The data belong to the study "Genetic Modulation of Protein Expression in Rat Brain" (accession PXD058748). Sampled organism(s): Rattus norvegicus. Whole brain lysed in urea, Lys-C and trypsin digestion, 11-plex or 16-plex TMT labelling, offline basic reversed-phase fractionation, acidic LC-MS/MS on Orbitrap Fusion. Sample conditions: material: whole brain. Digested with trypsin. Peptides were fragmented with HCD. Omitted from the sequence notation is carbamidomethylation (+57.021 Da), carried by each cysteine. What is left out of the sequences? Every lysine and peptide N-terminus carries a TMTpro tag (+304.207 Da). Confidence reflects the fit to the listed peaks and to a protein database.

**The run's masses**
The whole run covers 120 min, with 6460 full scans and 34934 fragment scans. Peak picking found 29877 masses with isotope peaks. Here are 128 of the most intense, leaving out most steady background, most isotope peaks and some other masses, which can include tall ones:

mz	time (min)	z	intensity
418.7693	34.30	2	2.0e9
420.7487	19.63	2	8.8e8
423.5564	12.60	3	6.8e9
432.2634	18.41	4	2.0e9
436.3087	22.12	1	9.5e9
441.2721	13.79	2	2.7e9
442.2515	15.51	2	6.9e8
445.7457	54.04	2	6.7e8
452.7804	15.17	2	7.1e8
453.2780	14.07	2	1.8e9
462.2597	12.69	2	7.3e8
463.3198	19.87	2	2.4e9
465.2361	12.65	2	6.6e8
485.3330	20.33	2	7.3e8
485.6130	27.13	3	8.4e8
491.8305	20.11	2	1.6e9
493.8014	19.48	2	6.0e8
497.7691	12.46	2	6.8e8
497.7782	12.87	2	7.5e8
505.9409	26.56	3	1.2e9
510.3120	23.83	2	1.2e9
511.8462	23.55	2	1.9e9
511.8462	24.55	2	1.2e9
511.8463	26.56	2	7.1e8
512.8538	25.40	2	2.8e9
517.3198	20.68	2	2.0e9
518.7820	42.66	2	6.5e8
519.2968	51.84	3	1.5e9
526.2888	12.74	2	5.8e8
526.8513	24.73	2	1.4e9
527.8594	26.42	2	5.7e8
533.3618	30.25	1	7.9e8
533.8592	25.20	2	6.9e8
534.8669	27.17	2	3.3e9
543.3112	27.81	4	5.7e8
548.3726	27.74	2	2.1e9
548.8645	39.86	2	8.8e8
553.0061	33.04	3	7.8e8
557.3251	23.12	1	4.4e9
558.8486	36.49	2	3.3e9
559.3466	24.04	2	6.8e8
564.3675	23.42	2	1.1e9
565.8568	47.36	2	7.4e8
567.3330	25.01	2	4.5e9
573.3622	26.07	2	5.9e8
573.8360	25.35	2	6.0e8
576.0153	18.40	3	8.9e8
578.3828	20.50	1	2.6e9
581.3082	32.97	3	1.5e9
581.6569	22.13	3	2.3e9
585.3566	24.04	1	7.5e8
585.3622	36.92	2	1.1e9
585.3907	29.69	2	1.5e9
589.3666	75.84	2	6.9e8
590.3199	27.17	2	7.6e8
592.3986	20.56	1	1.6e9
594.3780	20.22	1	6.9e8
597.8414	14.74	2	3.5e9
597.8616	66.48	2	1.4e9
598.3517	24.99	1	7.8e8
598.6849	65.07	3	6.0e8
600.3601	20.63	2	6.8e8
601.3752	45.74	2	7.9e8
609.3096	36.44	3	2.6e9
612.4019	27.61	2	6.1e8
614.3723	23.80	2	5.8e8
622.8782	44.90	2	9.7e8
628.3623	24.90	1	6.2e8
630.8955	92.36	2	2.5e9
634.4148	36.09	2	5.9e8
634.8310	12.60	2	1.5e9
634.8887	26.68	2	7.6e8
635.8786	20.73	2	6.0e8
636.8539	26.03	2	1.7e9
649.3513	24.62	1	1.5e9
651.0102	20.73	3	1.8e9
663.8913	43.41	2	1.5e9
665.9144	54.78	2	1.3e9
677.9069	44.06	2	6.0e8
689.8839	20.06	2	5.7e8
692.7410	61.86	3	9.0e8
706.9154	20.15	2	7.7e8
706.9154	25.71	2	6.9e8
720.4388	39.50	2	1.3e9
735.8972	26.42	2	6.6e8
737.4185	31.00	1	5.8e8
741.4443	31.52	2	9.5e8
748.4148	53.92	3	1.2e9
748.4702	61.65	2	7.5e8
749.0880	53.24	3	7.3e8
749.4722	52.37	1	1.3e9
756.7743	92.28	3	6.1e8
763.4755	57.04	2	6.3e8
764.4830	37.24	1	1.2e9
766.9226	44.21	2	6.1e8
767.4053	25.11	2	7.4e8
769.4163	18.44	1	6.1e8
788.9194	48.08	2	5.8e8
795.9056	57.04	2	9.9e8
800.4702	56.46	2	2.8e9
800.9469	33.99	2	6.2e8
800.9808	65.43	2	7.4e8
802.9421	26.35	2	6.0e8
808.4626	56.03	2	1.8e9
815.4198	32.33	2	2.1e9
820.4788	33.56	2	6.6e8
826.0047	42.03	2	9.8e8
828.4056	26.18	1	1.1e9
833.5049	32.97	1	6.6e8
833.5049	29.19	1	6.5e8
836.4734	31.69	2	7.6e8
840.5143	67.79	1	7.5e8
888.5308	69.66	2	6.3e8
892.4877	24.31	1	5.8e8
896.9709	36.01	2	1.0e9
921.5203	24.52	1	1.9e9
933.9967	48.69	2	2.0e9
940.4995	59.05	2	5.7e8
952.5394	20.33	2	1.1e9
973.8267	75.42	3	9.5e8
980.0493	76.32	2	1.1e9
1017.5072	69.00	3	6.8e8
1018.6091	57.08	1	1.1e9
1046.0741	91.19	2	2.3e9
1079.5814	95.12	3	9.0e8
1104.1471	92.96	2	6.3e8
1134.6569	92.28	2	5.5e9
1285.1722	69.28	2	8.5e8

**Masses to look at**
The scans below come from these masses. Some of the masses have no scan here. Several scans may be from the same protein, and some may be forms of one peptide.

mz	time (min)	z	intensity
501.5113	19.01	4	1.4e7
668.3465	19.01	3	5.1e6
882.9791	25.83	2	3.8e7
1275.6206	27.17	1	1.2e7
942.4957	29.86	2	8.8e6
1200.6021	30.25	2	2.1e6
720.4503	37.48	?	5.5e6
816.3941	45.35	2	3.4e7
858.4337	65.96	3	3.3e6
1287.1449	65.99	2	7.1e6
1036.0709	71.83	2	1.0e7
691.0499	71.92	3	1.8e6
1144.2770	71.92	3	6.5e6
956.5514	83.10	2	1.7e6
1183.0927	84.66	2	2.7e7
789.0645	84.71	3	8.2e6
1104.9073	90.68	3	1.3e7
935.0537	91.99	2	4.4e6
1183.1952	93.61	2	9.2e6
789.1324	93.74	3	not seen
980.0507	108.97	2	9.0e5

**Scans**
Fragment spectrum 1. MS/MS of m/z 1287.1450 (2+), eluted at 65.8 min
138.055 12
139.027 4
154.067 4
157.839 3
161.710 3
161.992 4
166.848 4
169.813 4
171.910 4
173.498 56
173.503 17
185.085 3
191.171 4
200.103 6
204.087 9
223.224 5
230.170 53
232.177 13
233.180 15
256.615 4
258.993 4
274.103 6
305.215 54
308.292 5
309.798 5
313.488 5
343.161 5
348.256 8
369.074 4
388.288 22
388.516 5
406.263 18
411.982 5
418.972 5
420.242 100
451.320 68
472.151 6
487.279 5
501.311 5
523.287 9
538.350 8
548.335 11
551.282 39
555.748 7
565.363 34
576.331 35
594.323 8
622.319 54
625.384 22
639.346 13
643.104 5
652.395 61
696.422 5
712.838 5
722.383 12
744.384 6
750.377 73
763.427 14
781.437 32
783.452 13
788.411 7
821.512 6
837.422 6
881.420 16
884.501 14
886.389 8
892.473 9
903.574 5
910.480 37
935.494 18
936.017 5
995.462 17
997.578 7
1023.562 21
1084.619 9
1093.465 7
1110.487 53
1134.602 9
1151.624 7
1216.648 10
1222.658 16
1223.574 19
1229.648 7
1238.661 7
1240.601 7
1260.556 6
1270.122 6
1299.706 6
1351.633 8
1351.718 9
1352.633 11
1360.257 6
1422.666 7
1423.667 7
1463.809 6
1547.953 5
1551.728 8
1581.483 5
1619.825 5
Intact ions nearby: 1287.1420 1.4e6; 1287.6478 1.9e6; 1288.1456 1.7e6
Peptide: DMAQMNDLQAQLEESNK
Estimated probability: 0.99
Protein: Unconventional myosin-XVIIIa (Myo18a, D3ZFD0)
Fragment assignments: [(451.320, "y1+ +K"), (565.363, "y2+ +N"), (652.395, "y3+ +S"), (781.437, "y4+ +E"), (910.480, "y5+ +E"), (1023.562, "y6+ +L"), (1151.624, "y7+ +Q"), (1222.658, "y8+ +A"), (1463.809, "y10+ +LQ"), (420.242, "b1+ +D"), (551.282, "b2+ +M"), (622.319, "b3+ +A"), (750.377, "b4+ +Q"), (881.420, "b5+ +M"), (995.462, "b6+ +N"), (1110.487, "b7+ +D"), (1223.574, "b8+ +L"), (1351.633, "b9+ +Q"), (1422.666, "b10+ +A"), (548.335, "y2-NH3+"), (763.427, "y4-H2O+"), (892.473, "y5-H2O+"), (1134.602, "y7-NH3+"), (1093.465, "b7-NH3+"), (523.287, "a2+"), (594.323, "a3+"), (722.383, "a4+"), (200.103, "int. AQ"), (343.161, "int. NDL"), (305.215, "tag ion"), (1352.633, "b9+ 13C"), (1423.667, "b10+ 13C")]

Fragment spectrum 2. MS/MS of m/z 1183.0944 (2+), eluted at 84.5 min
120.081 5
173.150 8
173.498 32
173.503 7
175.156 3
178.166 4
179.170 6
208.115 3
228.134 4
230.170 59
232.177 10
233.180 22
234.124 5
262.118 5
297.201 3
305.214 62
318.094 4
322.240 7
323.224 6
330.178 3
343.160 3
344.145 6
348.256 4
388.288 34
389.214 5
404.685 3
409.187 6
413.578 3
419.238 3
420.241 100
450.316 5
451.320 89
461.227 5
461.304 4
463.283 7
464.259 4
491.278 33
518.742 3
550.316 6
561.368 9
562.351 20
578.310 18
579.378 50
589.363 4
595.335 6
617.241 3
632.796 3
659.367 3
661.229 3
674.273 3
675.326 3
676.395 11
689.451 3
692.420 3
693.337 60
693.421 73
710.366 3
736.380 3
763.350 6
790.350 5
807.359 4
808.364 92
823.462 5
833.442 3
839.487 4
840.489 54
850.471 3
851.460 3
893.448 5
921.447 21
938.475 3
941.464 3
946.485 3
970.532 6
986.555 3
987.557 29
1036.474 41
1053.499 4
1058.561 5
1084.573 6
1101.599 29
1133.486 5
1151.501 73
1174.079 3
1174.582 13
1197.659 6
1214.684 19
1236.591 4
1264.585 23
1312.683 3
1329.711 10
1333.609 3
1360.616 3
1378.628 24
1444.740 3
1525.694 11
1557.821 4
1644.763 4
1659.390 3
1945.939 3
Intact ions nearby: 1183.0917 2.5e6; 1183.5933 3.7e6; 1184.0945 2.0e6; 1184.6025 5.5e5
Peptide: DASDDLDDLNFFNQK
Estimated probability: 0.99
Protein: Eukaryotic translation initiation factor 2 subunit 2 (Eif2s2, A6KI11)
Fragment assignments: [(451.320, "y1+ +K"), (579.378, "y2+ +Q"), (693.421, "y3+ +N"), (840.489, "y4+ +F"), (987.557, "y5+ +F"), (1101.599, "y6+ +N"), (1214.684, "y7+ +L"), (1329.711, "y8+ +D"), (1444.740, "y9+ +D"), (1557.821, "y10+ +L"), (1945.939, "y14+"), (420.241, "b1+ +D"), (491.278, "b2+ +A"), (578.310, "b3+ +S"), (693.337, "b4+ +D"), (808.364, "b5+ +D"), (921.447, "b6+ +L"), (1036.474, "b7+ +D"), (1151.501, "b8+ +D"), (1264.585, "b9+ +L"), (1378.628, "b10+ +N"), (1525.694, "b11+ +F"), (561.368, "y2-H2O+"), (562.351, "y2-NH3+"), (676.395, "y3-NH3+"), (823.462, "y4-NH3+"), (970.532, "y5-NH3+"), (1084.573, "y6-NH3+"), (1197.659, "y7-NH3+"), (1312.683, "y8-NH3+"), (675.326, "b4-H2O+"), (790.350, "b5-H2O+"), (1133.486, "b8-H2O+"), (1360.616, "b10-H2O+"), (463.283, "a2+"), (550.316, "a3+"), (893.448, "a6+"), (1236.591, "a9+"), (1174.079, "parent-H2O++"), (1174.582, "parent-NH3++"), (228.134, "int. LN"), (234.124, "int. NF-CO"), (262.118, "int. NF"), (318.094, "int. SDD"), (343.160, "int. DLN"), (344.145, "int. DDL"), (409.187, "int. NFF"), (120.081, "immonium F"), (305.214, "tag ion")]

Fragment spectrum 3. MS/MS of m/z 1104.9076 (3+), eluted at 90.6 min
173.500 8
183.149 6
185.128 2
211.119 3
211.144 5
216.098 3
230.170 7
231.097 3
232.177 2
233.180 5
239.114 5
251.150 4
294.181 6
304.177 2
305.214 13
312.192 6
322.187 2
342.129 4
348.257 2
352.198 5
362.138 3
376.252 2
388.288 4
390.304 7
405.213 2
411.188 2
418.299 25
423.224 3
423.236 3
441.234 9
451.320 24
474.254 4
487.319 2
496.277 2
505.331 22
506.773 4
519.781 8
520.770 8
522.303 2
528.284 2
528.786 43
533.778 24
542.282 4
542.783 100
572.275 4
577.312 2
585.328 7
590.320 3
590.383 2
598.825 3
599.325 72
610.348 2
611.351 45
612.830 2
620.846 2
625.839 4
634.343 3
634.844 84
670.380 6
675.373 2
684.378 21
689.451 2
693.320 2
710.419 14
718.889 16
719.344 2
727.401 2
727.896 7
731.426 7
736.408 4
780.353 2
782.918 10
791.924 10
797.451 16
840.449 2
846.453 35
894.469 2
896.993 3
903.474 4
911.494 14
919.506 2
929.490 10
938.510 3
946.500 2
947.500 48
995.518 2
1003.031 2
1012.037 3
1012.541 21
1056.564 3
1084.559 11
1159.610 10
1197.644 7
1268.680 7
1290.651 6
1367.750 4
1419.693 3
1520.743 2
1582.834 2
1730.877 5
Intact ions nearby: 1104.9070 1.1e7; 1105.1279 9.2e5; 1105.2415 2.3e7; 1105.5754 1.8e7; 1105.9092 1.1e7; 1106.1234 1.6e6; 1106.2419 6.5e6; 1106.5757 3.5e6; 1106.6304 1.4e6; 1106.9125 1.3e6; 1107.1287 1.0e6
Peptide: ISPEDTHLAVSQPLTEMFTNSVCK
Estimated probability: 0.99
Protein: Small glutamine-rich tetratricopeptide repeat-containing protein beta (Sgtb, Q80W98)
Fragment assignments: [(451.320, "y1+ +K"), (611.351, "y2+ +C"), (710.419, "y3+ +V"), (797.451, "y4+ +S"), (911.494, "y5+ +N"), (1012.541, "y6+ +T"), (506.773, "y6++"), (1159.610, "y7+ +F"), (1290.651, "y8+ +M"), (1419.693, "y9+ +E"), (1520.743, "y10+ +T"), (1730.877, "y12+ +PL"), (418.299, "b1+ +I"), (505.331, "b2+ +S"), (731.426, "b4+ +PE"), (846.453, "b5+ +D"), (947.500, "b6+ +T"), (1084.559, "b7+ +H"), (542.783, "b7++"), (1197.644, "b8+ +L"), (599.325, "b8++"), (1268.680, "b9+ +A"), (634.844, "b9++"), (1367.750, "b10+ +V"), (684.378, "b10++"), (727.896, "b11++ +S"), (1582.834, "b12+ +Q"), (791.924, "b12++"), (840.449, "b13++ +P"), (896.993, "b14++ +L"), (1012.037, "b16++ +TE"), (894.469, "y5-NH3+"), (995.518, "y6-NH3+"), (487.319, "b2-H2O+"), (929.490, "b6-H2O+"), (533.778, "b7-H2O++"), (590.320, "b8-H2O++"), (625.839, "b9-H2O++"), (675.373, "b10-H2O++"), (718.889, "b11-H2O++"), (782.918, "b12-H2O++"), (938.510, "b15-H2O++"), (1003.031, "b16-H2O++"), (390.304, "a1+"), (919.506, "a6+"), (1056.564, "a7+"), (183.149, "int. PL-CO"), (185.128, "int. LA"), (211.119, "int. TH-CO"), (211.144, "int. PL"), (216.098, "int. SQ"), (231.097, "int. TE"), (239.114, "int. TH"), (251.150, "int. HL"), (294.181, "int. PLT-H2O"), (312.192, "int. PLT"), (322.187, "int. HLA"), (342.129, "int. PED"), (352.198, "int. THL"), (362.138, "int. TEM"), (423.236, "int. THLA"), (441.234, "int. PLTE"), (572.275, "int. PLTEM"), (693.320, "int. PEDTHL"), (719.344, "int. PLTEMF"), (305.214, "tag ion")]

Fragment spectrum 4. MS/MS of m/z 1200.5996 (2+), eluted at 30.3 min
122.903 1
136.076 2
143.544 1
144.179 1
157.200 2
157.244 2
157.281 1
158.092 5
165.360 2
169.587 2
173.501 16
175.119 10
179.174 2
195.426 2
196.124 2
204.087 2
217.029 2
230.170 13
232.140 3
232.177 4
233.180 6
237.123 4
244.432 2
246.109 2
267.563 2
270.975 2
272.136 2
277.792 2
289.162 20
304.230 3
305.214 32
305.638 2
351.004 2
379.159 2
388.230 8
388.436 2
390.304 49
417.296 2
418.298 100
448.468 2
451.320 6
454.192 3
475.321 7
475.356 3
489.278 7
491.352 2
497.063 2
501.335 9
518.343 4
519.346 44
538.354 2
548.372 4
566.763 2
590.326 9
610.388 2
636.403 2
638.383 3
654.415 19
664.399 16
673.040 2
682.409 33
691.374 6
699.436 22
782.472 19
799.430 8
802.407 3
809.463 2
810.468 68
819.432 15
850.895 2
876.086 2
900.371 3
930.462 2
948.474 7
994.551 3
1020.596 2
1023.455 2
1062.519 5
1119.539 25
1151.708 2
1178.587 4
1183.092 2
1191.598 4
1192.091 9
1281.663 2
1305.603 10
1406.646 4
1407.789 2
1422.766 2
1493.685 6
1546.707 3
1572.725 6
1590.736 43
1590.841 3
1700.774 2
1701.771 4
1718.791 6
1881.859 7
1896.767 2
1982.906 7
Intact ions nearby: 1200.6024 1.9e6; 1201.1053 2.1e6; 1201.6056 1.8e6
Peptide: ITYQPSTGEGNEQTTTVGGR
Estimated probability: 0.99
Protein: Collagen type XII alpha 1 chain (Col12a1, A0A0G2KAJ7)
Fragment assignments: [(175.119, "y1+ +R"), (232.140, "y2+ +G"), (289.162, "y3+ +G"), (388.230, "y4+ +V"), (489.278, "y5+ +T"), (590.326, "y6+ +T"), (691.374, "y7+ +T"), (819.432, "y8+ +Q"), (948.474, "y9+ +E"), (1062.519, "y10+ +N"), (1119.539, "y11+ +G"), (1305.603, "y13+ +GE"), (1406.646, "y14+ +T"), (1493.685, "y15+ +S"), (1590.736, "y16+ +P"), (1718.791, "y17+ +Q"), (1881.859, "y18+ +Y"), (1982.906, "y19+ +T"), (418.298, "b1+ +I"), (519.346, "b2+ +T"), (682.409, "b3+ +Y"), (810.468, "b4+ +Q"), (994.551, "b6+ +PS"), (1281.663, "b9+ +TGE"), (158.092, "y1-NH3+"), (272.136, "y3-NH3+"), (802.407, "y8-NH3+"), (930.462, "y9-H2O+"), (1572.725, "y16-H2O+"), (1700.774, "y17-H2O+"), (1701.771, "y17-NH3+"), (850.895, "y17-H2O++"), (501.335, "b2-H2O+"), (664.399, "b3-H2O+"), (390.304, "a1+"), (491.352, "a2+"), (654.415, "a3+"), (782.472, "a4+"), (1191.598, "parent-H2O++"), (1192.091, "parent-NH3++"), (246.109, "int. STG"), (136.076, "immonium Y"), (305.214, "tag ion")]

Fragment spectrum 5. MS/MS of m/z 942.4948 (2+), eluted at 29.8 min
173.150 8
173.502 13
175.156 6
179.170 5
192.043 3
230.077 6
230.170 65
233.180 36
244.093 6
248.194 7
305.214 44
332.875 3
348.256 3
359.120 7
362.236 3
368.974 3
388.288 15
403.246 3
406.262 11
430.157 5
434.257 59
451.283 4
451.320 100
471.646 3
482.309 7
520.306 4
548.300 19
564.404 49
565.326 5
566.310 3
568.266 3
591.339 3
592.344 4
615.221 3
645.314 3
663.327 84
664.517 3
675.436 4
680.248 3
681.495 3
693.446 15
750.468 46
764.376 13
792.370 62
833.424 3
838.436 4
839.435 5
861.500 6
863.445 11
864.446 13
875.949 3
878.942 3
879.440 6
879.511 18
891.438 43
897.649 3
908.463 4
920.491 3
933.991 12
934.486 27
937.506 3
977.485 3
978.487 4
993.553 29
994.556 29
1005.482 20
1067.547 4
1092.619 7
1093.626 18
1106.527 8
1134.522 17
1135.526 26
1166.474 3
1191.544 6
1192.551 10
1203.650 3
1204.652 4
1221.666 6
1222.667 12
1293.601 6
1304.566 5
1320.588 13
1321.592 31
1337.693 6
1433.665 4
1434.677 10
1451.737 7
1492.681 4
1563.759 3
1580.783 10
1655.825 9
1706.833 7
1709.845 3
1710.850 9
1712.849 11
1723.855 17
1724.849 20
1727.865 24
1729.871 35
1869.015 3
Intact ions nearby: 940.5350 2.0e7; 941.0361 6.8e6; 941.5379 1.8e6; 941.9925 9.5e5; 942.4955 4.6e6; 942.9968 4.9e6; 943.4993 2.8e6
Peptide: ENDEVNEGELK
Estimated probability: 0.99
Protein: Short transient receptor potential channel 3 (Trpc3, Q9JMI9)
Fragment assignments: [(451.320, "y1+ +K"), (564.404, "y2+ +L"), (693.446, "y3+ +E"), (750.468, "y4+ +G"), (879.511, "y5+ +E"), (993.553, "y6+ +N"), (1092.619, "y7+ +V"), (1221.666, "y8+ +E"), (434.257, "b1+ +E"), (548.300, "b2+ +N"), (663.327, "b3+ +D"), (792.370, "b4+ +E"), (891.438, "b5+ +V"), (1005.482, "b6+ +N"), (1134.522, "b7+ +E"), (1191.544, "b8+ +G"), (1320.588, "b9+ +E"), (1433.665, "b10+ +L"), (675.436, "y3-H2O+"), (861.500, "y5-H2O+"), (1203.650, "y8-H2O+"), (645.314, "b3-H2O+"), (406.262, "a1+"), (520.306, "a2+"), (764.376, "a4+"), (863.445, "a5+"), (977.485, "a6+"), (1106.527, "a7+"), (933.991, "parent-NH3++"), (230.077, "int. ND"), (244.093, "int. NE"), (359.120, "int. NDE"), (430.157, "int. NEGE"), (305.214, "tag ion"), (994.556, "y6+ 13C"), (1204.652, "y8-H2O+ 13C")]

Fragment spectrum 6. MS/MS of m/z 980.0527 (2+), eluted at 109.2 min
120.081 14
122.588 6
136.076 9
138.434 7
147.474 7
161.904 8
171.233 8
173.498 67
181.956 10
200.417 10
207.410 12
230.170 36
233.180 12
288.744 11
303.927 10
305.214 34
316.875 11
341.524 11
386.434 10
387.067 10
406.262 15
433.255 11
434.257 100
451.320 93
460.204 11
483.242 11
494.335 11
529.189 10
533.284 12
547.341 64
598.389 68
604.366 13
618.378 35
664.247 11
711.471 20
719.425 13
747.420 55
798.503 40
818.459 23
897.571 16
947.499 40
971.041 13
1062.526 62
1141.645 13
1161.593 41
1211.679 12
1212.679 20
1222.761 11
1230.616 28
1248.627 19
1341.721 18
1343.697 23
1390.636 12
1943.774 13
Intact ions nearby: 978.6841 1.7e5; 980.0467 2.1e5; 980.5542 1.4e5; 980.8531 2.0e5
Peptide: ELAEAEDVSIFK
Estimated probability: 0.99
Protein: ATP synthase F(0) complex subunit e, mitochondrial (Atp5me, P29419)
Fragment assignments: [(451.320, "y1+ +K"), (598.389, "y2+ +F"), (711.471, "y3+ +I"), (798.503, "y4+ +S"), (897.571, "y5+ +V"), (1141.645, "y7+ +ED"), (1212.679, "y8+ +A"), (1341.721, "y9+ +E"), (434.257, "b1+ +E"), (547.341, "b2+ +L"), (618.378, "b3+ +A"), (747.420, "b4+ +E"), (818.459, "b5+ +A"), (947.499, "b6+ +E"), (1062.526, "b7+ +D"), (1161.593, "b8+ +V"), (1248.627, "b9+ +S"), (1230.616, "b9-H2O+"), (1343.697, "b10-H2O+"), (406.262, "a1+"), (719.425, "a4+"), (971.041, "parent-H2O++"), (120.081, "immonium F"), (305.214, "tag ion")]

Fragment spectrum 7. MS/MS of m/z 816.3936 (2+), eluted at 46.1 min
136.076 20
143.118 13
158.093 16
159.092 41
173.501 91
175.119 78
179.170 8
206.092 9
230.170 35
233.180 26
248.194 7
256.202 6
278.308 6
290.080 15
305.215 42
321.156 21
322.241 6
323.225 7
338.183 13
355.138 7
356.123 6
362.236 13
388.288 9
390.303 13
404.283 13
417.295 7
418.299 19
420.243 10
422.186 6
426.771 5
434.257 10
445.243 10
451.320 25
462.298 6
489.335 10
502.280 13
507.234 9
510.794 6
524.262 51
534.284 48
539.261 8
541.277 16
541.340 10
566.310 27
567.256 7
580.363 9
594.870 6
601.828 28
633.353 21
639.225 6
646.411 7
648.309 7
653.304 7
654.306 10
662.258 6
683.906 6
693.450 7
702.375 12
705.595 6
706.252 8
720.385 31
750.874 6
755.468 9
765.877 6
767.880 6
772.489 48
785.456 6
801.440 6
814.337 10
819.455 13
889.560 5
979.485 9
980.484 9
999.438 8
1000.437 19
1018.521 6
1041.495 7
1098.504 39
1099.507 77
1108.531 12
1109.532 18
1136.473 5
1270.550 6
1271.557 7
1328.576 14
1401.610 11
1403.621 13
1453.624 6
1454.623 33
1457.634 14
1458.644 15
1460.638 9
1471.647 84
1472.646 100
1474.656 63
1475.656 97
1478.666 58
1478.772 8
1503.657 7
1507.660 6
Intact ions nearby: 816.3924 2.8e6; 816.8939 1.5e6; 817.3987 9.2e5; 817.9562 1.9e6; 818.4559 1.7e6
Peptide: GGDVSVCEWYR
Estimated probability: 0.99
Protein: RCG63044 (rCG_63044, A6HV08)
Fragment assignments: [(175.119, "y1+ +R"), (338.183, "y2+ +Y"), (524.262, "y3+ +W"), (653.304, "y4+ +E"), (999.438, "y7+ +SVC"), (1098.504, "y8+ +V"), (1270.550, "y10+ +GD"), (362.236, "b1+ +G"), (534.284, "b3+ +GD"), (633.353, "b4+ +V"), (720.385, "b5+ +S"), (819.455, "b6+ +V"), (979.485, "b7+ +C"), (1108.531, "b8+ +E"), (158.093, "y1-NH3+"), (321.156, "y2-NH3+"), (507.234, "y3-NH3+"), (702.375, "b5-H2O+"), (801.440, "b6-H2O+"), (639.225, "int. CEWY"), (136.076, "immonium Y"), (159.092, "immonium W"), (305.215, "tag ion"), (980.484, "b7+ 13C"), (1271.557, "y10+ 13C")]

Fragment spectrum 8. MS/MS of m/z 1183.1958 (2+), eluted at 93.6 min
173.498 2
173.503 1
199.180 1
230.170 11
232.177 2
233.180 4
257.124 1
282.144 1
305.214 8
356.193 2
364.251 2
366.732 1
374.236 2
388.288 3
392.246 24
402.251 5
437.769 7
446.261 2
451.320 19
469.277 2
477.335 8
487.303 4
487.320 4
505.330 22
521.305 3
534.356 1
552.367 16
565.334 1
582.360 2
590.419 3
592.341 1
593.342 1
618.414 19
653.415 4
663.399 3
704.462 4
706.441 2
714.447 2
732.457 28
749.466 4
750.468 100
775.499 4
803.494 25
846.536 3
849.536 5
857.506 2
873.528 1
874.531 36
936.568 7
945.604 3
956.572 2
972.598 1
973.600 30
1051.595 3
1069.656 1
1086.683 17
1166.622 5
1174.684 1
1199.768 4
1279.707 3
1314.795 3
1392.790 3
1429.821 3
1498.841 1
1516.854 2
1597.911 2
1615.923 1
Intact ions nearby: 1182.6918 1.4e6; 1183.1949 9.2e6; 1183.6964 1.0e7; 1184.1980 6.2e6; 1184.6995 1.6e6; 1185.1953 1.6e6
Peptide: SILNAAVLIDDSVPTTK
Estimated probability: 0.99
Protein: UBX domain-containing protein 2B (Ubxn2b, P0C627)
Fragment assignments: [(451.320, "y1+ +K"), (552.367, "y2+ +T"), (653.415, "y3+ +T"), (750.468, "y4+ +P"), (849.536, "y5+ +V"), (936.568, "y6+ +S"), (1051.595, "y7+ +D"), (1166.622, "y8+ +D"), (1279.707, "y9+ +I"), (1392.790, "y10+ +L"), (392.246, "b1+ +S"), (505.330, "b2+ +I"), (618.414, "b3+ +L"), (732.457, "b4+ +N"), (803.494, "b5+ +A"), (874.531, "b6+ +A"), (973.600, "b7+ +V"), (1086.683, "b8+ +L"), (1199.768, "b9+ +I"), (1314.795, "b10+ +D"), (1429.821, "b11+ +D"), (1516.854, "b12+ +S"), (1615.923, "b13+ +V"), (534.356, "y2-H2O+"), (487.320, "b2-H2O+"), (714.447, "b4-H2O+"), (857.506, "b6-NH3+"), (956.572, "b7-NH3+"), (1069.656, "b8-NH3+"), (1498.841, "b12-H2O+"), (1597.911, "b13-H2O+"), (364.251, "a1+"), (477.335, "a2+"), (590.419, "a3+"), (704.462, "a4+"), (775.499, "a5+"), (846.536, "a6+"), (945.604, "a7+"), (1174.684, "parent-NH3++"), (257.124, "int. NAA"), (356.193, "int. NAAV"), (305.214, "tag ion")]

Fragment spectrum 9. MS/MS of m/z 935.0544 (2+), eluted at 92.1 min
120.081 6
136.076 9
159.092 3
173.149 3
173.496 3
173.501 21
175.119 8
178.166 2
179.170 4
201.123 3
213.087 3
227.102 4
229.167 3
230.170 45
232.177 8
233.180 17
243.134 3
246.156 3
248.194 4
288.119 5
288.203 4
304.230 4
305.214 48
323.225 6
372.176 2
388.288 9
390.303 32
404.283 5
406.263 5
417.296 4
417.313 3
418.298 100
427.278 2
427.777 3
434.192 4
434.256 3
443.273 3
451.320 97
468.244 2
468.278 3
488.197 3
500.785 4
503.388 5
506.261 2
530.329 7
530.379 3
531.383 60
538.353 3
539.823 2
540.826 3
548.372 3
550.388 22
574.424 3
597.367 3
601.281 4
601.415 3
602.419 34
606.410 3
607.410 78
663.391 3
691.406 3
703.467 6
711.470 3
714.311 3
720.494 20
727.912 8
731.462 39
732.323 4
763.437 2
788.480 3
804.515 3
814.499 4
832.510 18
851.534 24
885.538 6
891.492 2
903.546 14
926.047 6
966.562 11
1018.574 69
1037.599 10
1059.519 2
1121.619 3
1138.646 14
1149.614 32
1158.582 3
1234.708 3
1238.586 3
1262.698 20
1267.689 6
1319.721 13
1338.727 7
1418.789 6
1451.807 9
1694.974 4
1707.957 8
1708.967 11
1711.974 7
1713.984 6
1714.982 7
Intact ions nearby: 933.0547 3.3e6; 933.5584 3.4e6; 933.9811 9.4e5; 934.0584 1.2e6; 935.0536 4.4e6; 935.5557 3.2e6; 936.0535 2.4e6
Peptide: LLAETADMIGVK
Estimated probability: 0.99
Protein: Calcium-binding protein 1 (Cabp1, O88751)
Fragment assignments: [(451.320, "y1+ +K"), (550.388, "y2+ +V"), (607.410, "y3+ +G"), (720.494, "y4+ +I"), (851.534, "y5+ +M"), (966.562, "y6+ +D"), (1037.599, "y7+ +A"), (1138.646, "y8+ +T"), (1267.689, "y9+ +E"), (1338.727, "y10+ +A"), (1451.807, "y11+ +L"), (418.298, "b1+ +L"), (531.383, "b2+ +L"), (602.419, "b3+ +A"), (731.462, "b4+ +E"), (832.510, "b5+ +T"), (903.546, "b6+ +A"), (1018.574, "b7+ +D"), (1149.614, "b8+ +M"), (1262.698, "b9+ +I"), (1319.721, "b10+ +G"), (1418.789, "b11+ +V"), (703.467, "y4-NH3+"), (1121.619, "y8-NH3+"), (814.499, "b5-H2O+"), (885.538, "b6-H2O+"), (390.303, "a1+"), (503.388, "a2+"), (574.424, "a3+"), (804.515, "a5+"), (1234.708, "a9+"), (926.047, "parent-H2O++"), (288.119, "int. TAD"), (305.214, "tag ion")]

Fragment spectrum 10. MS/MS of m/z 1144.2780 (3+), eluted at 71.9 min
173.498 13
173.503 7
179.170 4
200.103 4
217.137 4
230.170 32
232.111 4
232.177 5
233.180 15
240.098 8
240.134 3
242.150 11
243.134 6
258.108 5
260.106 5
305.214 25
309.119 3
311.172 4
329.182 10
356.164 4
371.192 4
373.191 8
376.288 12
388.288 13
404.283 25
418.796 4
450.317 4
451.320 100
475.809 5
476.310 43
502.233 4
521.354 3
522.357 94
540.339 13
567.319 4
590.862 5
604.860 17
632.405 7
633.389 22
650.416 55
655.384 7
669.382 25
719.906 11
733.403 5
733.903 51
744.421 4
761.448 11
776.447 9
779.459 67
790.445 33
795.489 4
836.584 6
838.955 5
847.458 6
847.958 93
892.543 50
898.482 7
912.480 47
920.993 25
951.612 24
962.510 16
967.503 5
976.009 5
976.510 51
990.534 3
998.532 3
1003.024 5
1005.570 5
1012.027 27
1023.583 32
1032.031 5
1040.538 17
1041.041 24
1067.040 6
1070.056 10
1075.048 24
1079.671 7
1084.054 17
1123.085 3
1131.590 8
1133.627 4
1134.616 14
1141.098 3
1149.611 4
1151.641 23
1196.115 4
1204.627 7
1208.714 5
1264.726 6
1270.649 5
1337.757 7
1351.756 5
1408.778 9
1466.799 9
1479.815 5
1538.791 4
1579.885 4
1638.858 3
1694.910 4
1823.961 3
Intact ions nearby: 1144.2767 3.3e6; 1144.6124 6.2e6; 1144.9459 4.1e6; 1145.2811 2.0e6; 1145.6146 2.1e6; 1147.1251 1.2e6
Peptide: VKDQEEELDEQAGSIQMLEQAK
Estimated probability: 0.99
Protein: Unconventional myosin-XVIIIa (Myo18a, D3ZFD0)
Fragment assignments: [(451.320, "y1+ +K"), (522.357, "y2+ +A"), (650.416, "y3+ +Q"), (779.459, "y4+ +E"), (892.543, "y5+ +L"), (1023.583, "y6+ +M"), (1151.641, "y7+ +Q"), (1264.726, "y8+ +I"), (1351.756, "y9+ +S"), (1408.778, "y10+ +G"), (1479.815, "y11+ +A"), (404.283, "b1+ +V"), (836.584, "b2+ +K"), (418.796, "b2++"), (951.612, "b3+ +D"), (476.310, "b3++"), (1079.671, "b4+ +Q"), (540.339, "b4++"), (1208.714, "b5+ +E"), (604.860, "b5++"), (1337.757, "b6+ +E"), (669.382, "b6++"), (1466.799, "b7+ +E"), (733.903, "b7++"), (1579.885, "b8+ +L"), (790.445, "b8++"), (1694.910, "b9+ +D"), (847.958, "b9++"), (1823.961, "b10+ +E"), (912.480, "b10++"), (976.510, "b11++ +Q"), (1012.027, "b12++ +A"), (1040.538, "b13++ +G"), (1084.054, "b14++ +S"), (1204.627, "b16++ +IQ"), (632.405, "y3-H2O+"), (633.389, "y3-NH3+"), (761.448, "y4-H2O+"), (1005.570, "y6-H2O+"), (1133.627, "y7-H2O+"), (1134.616, "y7-NH3+"), (567.319, "y7-H2O++"), (838.955, "b9-H2O++"), (967.503, "b11-H2O++"), (1003.024, "b12-H2O++"), (1032.031, "b13-NH3++"), (1075.048, "b14-H2O++"), (1131.590, "b15-H2O++"), (1196.115, "b16-NH3++"), (376.288, "a1+"), (200.103, "int. QA"), (232.111, "int. QM-CO"), (240.098, "int. QE-H2O"), (242.150, "int. IQ"), (243.134, "int. EL"), (258.108, "int. QE"), (260.106, "int. QM"), (311.172, "int. SIQ-H2O"), (329.182, "int. SIQ"), (371.192, "int. LEQ"), (373.191, "int. IQM"), (502.233, "int. QMLE"), (305.214, "tag ion"), (1041.041, "b13++ 13C")]

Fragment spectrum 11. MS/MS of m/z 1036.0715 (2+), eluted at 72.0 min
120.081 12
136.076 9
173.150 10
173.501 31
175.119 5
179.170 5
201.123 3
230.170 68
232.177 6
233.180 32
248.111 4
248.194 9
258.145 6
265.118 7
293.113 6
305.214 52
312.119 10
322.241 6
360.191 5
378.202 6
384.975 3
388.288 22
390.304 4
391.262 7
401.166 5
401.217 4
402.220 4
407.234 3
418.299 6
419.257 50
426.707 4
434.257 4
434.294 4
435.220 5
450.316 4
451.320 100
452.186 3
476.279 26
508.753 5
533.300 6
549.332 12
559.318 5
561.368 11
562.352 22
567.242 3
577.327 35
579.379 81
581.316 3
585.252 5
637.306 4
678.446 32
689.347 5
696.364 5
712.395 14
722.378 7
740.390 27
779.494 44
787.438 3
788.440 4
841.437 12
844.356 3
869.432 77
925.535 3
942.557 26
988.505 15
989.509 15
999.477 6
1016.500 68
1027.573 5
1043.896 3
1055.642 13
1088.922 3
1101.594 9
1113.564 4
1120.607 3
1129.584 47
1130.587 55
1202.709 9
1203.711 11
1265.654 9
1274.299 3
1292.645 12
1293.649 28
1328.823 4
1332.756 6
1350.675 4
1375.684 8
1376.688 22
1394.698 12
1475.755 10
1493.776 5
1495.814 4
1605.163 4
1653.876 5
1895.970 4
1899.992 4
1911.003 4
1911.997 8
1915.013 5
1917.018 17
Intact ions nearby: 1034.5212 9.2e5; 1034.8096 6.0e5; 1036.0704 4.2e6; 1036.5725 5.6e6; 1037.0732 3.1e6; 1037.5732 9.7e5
Peptide: NGTYEFLYTVQK
Estimated probability: 0.99
Protein: Tripartite motif-containing protein 2 (Trim2, D3ZQG6)
Fragment assignments: [(451.320, "y1+ +K"), (579.379, "y2+ +Q"), (678.446, "y3+ +V"), (779.494, "y4+ +T"), (942.557, "y5+ +Y"), (1055.642, "y6+ +L"), (1202.709, "y7+ +F"), (419.257, "b1+ +N"), (476.279, "b2+ +G"), (577.327, "b3+ +T"), (740.390, "b4+ +Y"), (869.432, "b5+ +E"), (1016.500, "b6+ +F"), (1129.584, "b7+ +L"), (1292.645, "b8+ +Y"), (434.294, "y1-NH3+"), (561.368, "y2-H2O+"), (562.352, "y2-NH3+"), (925.535, "y5-NH3+"), (559.318, "b3-H2O+"), (722.378, "b4-H2O+"), (999.477, "b6-NH3+"), (1375.684, "b9-H2O+"), (391.262, "a1+"), (549.332, "a3+"), (712.395, "a4+"), (841.437, "a5+"), (988.505, "a6+"), (1101.594, "a7+"), (201.123, "int. TV"), (265.118, "int. TY"), (293.113, "int. YE"), (360.191, "int. LYT-H2O"), (378.202, "int. LYT"), (120.081, "immonium F"), (136.076, "immonium Y"), (305.214, "tag ion"), (989.509, "a6+ 13C"), (1130.587, "b7+ 13C"), (1203.711, "y7+ 13C")]

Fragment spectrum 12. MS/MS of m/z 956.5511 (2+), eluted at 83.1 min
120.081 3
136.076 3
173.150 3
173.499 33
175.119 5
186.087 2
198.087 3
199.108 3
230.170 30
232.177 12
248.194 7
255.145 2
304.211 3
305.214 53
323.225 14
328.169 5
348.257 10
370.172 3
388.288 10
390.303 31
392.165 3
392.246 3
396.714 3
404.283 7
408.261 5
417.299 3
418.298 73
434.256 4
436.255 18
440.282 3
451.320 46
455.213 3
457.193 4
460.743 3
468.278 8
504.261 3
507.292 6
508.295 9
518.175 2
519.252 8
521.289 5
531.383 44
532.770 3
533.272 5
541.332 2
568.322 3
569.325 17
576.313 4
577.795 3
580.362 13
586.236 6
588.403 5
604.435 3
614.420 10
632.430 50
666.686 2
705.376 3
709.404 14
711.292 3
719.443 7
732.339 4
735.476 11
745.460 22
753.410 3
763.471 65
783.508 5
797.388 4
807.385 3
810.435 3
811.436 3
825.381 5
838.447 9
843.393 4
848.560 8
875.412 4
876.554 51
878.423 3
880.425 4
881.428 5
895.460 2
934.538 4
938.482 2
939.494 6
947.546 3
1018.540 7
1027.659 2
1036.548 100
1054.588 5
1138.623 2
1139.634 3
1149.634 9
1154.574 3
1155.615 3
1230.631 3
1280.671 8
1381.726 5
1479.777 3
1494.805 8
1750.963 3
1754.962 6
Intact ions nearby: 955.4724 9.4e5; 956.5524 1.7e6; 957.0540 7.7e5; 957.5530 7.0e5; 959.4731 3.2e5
Peptide: ILTMIPTEEEK
Estimated probability: 0.99
Protein: Formin homology 2 domain containing 3 (Fhod3, F1LRX2)
Fragment assignments: [(451.320, "y1+ +K"), (580.362, "y2+ +E"), (709.404, "y3+ +E"), (838.447, "y4+ +E"), (939.494, "y5+ +T"), (1036.548, "y6+ +P"), (1149.634, "y7+ +I"), (1280.671, "y8+ +M"), (1381.726, "y9+ +T"), (1494.805, "y10+ +L"), (418.298, "b1+ +I"), (531.383, "b2+ +L"), (632.430, "b3+ +T"), (763.471, "b4+ +M"), (876.554, "b5+ +I"), (1018.540, "y6-H2O+"), (614.420, "b3-H2O+"), (745.460, "b4-H2O+"), (390.303, "a1+"), (604.435, "a3+"), (735.476, "a4+"), (848.560, "a5+"), (947.546, "parent-H2O++"), (199.108, "int. PT"), (457.193, "int. PTEE"), (586.236, "int. PTEEE"), (305.214, "tag ion")]

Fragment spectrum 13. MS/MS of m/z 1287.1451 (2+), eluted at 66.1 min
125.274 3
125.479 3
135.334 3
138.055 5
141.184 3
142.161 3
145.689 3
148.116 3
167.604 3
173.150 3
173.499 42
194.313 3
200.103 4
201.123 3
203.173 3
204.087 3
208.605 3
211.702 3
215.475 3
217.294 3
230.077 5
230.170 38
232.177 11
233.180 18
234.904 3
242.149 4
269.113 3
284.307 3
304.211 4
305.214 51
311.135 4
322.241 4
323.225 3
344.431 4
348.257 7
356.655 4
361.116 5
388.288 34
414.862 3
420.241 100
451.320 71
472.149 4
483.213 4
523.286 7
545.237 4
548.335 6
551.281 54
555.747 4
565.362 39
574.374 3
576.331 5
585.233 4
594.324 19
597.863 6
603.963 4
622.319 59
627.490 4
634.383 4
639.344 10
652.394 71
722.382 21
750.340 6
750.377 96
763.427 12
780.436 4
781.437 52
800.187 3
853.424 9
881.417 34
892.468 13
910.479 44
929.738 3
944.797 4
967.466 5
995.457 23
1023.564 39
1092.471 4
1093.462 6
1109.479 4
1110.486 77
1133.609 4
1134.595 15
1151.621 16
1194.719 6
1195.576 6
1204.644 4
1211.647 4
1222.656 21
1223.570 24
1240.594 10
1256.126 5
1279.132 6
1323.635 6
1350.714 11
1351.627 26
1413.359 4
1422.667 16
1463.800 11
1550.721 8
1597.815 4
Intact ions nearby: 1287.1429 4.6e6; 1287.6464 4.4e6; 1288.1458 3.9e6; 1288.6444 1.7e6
Same precursor as scan 1 and at about the same time. The peaks in common include that scan's y2+, y3+, y4+, y5+, y6+, y7+, y8+ and y10+.
Peptide: DMAQMNDLQAQLEESNK
Estimated probability: 0.99
Protein: Unconventional myosin-XVIIIa (Myo18a, D3ZFD0)
Fragment assignments: [(451.320, "y1+ +K"), (565.362, "y2+ +N"), (652.394, "y3+ +S"), (781.437, "y4+ +E"), (910.479, "y5+ +E"), (1023.564, "y6+ +L"), (1151.621, "y7+ +Q"), (1222.656, "y8+ +A"), (1350.714, "y9+ +Q"), (1463.800, "y10+ +L"), (420.241, "b1+ +D"), (551.281, "b2+ +M"), (622.319, "b3+ +A"), (750.377, "b4+ +Q"), (881.417, "b5+ +M"), (995.457, "b6+ +N"), (1110.486, "b7+ +D"), (1223.570, "b8+ +L"), (1351.627, "b9+ +Q"), (1422.667, "b10+ +A"), (1550.721, "b11+ +Q"), (548.335, "y2-NH3+"), (634.383, "y3-H2O+"), (763.427, "y4-H2O+"), (892.468, "y5-H2O+"), (1133.609, "y7-H2O+"), (1134.595, "y7-NH3+"), (1204.644, "y8-H2O+"), (1092.471, "b7-H2O+"), (1093.462, "b7-NH3+"), (523.286, "a2+"), (594.324, "a3+"), (722.382, "a4+"), (853.424, "a5+"), (967.466, "a6+"), (1195.576, "a8+"), (1323.635, "a9+"), (200.103, "int. AQ"), (230.077, "int. ND"), (242.149, "int. LQ"), (361.116, "int. MND"), (305.214, "tag ion")]

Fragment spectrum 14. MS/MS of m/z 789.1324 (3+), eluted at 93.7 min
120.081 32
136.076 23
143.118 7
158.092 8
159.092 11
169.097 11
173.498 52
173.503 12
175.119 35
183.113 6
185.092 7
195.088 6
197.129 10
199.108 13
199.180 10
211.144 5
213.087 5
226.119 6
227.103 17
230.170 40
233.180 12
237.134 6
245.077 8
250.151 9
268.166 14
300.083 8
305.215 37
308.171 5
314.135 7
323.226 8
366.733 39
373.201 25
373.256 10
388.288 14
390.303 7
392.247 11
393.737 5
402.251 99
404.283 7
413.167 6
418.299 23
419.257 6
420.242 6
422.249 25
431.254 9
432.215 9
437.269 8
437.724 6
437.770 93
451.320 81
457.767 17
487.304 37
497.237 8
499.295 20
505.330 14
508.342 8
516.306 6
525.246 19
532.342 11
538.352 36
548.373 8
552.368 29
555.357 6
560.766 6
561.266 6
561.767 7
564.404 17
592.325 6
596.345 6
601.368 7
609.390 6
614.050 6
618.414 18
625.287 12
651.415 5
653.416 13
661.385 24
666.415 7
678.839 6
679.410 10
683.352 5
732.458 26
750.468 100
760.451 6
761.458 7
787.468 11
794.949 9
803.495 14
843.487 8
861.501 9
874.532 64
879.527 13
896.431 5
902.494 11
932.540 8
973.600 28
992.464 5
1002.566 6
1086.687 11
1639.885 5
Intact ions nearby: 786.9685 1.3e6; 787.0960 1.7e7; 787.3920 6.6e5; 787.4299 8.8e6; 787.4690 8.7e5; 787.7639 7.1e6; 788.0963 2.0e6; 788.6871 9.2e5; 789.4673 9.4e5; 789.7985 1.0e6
The same neutral mass as scan 8, at another charge and at about the same time. Shared peaks include scan 8's b5+, b6+, b7+, b8+, y1+, y2+, y3+ and y4+.
Peptide: SILNAAVLIDDSVPTTK
Estimated probability: 0.99
Protein: UBX domain-containing protein 2B (Ubxn2b, P0C627)
Fragment assignments: [(451.320, "y1+ +K"), (552.368, "y2+ +T"), (653.416, "y3+ +T"), (750.468, "y4+ +P"), (392.247, "b1+ +S"), (505.330, "b2+ +I"), (618.414, "b3+ +L"), (732.458, "b4+ +N"), (803.495, "b5+ +A"), (874.532, "b6+ +A"), (973.600, "b7+ +V"), (1086.687, "b8+ +L"), (366.733, "y4-H2O++"), (305.215, "tag ion")]

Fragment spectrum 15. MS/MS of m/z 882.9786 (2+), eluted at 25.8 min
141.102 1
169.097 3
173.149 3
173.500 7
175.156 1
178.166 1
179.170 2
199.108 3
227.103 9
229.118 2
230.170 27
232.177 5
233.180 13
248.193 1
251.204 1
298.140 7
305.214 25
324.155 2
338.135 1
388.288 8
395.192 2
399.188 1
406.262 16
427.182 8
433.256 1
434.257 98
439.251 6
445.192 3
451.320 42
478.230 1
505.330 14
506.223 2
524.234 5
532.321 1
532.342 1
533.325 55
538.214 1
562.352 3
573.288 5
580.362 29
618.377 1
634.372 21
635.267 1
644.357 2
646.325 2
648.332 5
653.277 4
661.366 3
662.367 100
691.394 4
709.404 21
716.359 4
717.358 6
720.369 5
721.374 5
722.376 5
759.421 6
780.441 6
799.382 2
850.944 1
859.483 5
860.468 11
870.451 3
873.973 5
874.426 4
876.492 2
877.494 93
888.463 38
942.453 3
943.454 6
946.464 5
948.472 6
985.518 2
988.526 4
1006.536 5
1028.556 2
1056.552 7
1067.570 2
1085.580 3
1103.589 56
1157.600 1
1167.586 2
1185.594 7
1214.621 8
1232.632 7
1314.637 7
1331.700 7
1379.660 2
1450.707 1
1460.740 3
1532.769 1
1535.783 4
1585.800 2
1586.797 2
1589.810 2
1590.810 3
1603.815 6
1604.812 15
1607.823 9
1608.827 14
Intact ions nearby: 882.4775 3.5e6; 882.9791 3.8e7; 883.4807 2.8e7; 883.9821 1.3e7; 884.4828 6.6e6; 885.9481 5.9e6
Peptide: EVEPEPAEEK
Estimated probability: 0.99
Protein: Eukaryotic translation initiation factor 2 subunit 2 (Eif2s2, A6KI11)
Fragment assignments: [(451.320, "y1+ +K"), (580.362, "y2+ +E"), (709.404, "y3+ +E"), (780.441, "y4+ +A"), (877.494, "y5+ +P"), (439.251, "y5++"), (1006.536, "y6+ +E"), (1103.589, "y7+ +P"), (1232.632, "y8+ +E"), (1331.700, "y9+ +V"), (434.257, "b1+ +E"), (533.325, "b2+ +V"), (662.367, "b3+ +E"), (759.421, "b4+ +P"), (888.463, "b5+ +E"), (985.518, "b6+ +P"), (1056.552, "b7+ +A"), (1185.594, "b8+ +E"), (1314.637, "b9+ +E"), (562.352, "y2-H2O+"), (691.394, "y3-H2O+"), (859.483, "y5-H2O+"), (860.468, "y5-NH3+"), (988.526, "y6-H2O+"), (1085.580, "y7-H2O+"), (1214.621, "y8-H2O+"), (644.357, "b3-H2O+"), (870.451, "b5-H2O+"), (1167.586, "b8-H2O+"), (406.262, "a1+"), (505.330, "a2+"), (634.372, "a3+"), (1028.556, "a7+"), (1157.600, "a8+"), (873.973, "parent-H2O++"), (141.102, "int. PA-CO"), (169.097, "int. PA"), (199.108, "int. EP-CO"), (227.103, "int. EP"), (229.118, "int. VE"), (298.140, "int. EPA"), (324.155, "int. PEP"), (395.192, "int. PEPA"), (427.182, "int. EPAE"), (524.234, "int. PEPAE"), (653.277, "int. PEPAEE"), (305.214, "tag ion")]

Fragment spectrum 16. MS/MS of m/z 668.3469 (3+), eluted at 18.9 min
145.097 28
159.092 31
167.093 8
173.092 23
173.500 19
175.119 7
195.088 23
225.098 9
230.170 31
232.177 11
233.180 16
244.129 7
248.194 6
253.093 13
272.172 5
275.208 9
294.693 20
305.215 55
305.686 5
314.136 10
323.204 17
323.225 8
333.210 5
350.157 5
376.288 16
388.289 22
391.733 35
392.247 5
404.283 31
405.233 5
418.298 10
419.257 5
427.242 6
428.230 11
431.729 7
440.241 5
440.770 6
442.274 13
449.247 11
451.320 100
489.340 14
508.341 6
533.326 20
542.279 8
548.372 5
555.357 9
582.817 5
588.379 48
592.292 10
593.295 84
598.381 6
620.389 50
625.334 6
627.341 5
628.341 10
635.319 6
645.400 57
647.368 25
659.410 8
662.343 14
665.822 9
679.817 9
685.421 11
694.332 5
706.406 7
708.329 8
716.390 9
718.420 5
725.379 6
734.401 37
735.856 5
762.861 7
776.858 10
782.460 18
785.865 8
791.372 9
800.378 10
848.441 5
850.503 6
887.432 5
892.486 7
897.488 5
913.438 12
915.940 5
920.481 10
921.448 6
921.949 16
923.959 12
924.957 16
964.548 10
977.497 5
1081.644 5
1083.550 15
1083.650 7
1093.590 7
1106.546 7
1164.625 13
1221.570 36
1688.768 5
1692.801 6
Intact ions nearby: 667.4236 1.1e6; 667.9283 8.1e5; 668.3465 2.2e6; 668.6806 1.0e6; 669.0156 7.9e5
Peptide: VENSWGEDHGHK
Estimated probability: 0.99
Protein: Bleomycin hydrolase (Blmh, P70645)
Fragment assignments: [(451.320, "y1+ +K"), (588.379, "y2+ +H"), (294.693, "y2++"), (645.400, "y3+ +G"), (323.204, "y3++"), (782.460, "y4+ +H"), (391.733, "y4++"), (897.488, "y5+ +D"), (449.247, "y5++"), (1083.550, "y7+ +GE"), (542.279, "y7++"), (635.319, "y8++ +W"), (735.856, "y10++ +NS"), (800.378, "y11++ +E"), (404.283, "b1+ +V"), (533.326, "b2+ +E"), (647.368, "b3+ +N"), (734.401, "b4+ +S"), (920.481, "b5+ +W"), (977.497, "b6+ +G"), (1106.546, "b7+ +E"), (1221.570, "b8+ +D"), (679.817, "b9++ +H"), (708.329, "b10++ +G"), (776.858, "b11++ +H"), (440.241, "y5-H2O++"), (791.372, "y11-H2O++"), (716.390, "b4-H2O+"), (376.288, "a1+"), (706.406, "a4+"), (892.486, "a5+"), (662.343, "parent-H2O+++"), (167.093, "int. HG-CO"), (195.088, "int. HG"), (225.098, "int. DH-CO"), (253.093, "int. DH"), (159.092, "immonium W"), (305.215, "tag ion")]

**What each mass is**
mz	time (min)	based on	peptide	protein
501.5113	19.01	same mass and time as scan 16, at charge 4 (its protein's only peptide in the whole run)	VENSWGEDHGHK	Blmh (rests on one peptide)
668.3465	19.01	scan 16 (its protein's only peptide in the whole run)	VENSWGEDHGHK	Blmh (rests on one peptide)
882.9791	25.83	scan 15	EVEPEPAEEK	Eif2s2
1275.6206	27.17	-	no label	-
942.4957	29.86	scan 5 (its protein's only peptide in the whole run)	ENDEVNEGELK	Trpc3 (rests on one peptide)
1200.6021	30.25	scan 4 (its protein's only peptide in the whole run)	ITYQPSTGEGNEQTTTVGGR	Col12a1 (rests on one peptide)
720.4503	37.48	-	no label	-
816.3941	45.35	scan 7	GGDVSVCEWYR	RCG63044 (A6HV08)
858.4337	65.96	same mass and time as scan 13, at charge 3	DMAQMNDLQAQLEESNK	Myo18a
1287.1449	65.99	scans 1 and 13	DMAQMNDLQAQLEESNK	Myo18a
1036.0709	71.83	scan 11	NGTYEFLYTVQK	Trim2
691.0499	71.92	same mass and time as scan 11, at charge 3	NGTYEFLYTVQK	Trim2
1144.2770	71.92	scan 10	VKDQEEELDEQAGSIQMLEQAK	Myo18a
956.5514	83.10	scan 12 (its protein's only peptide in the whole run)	ILTMIPTEEEK	Fhod3 (rests on one peptide)
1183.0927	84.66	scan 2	DASDDLDDLNFFNQK	Eif2s2
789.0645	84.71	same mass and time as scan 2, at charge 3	DASDDLDDLNFFNQK	Eif2s2
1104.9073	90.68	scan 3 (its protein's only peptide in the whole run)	ISPEDTHLAVSQPLTEMFTNSVCK	Sgtb (rests on one peptide)
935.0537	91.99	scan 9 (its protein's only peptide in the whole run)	LLAETADMIGVK	Cabp1 (rests on one peptide)
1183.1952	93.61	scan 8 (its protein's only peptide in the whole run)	SILNAAVLIDDSVPTTK	Ubxn2b (rests on one peptide)
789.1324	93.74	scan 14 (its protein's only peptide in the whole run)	SILNAAVLIDDSVPTTK	Ubxn2b (rests on one peptide)
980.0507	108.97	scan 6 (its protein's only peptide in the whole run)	ELAEAEDVSIFK	Atp5me (rests on one peptide)

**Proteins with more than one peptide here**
- Scans 1, 10 and 13: 2 peptides of Unconventional myosin-XVIIIa (Myo18a, D3ZFD0). These scans cover residues 1541-1562 and 1762-1778 of its 2044 residues.
- Scans 2 and 15: 2 peptides of Eukaryotic translation initiation factor 2 subunit 2 (Eif2s2, A6KI11). These scans cover residues 43-52 and 65-79 of its 333 residues.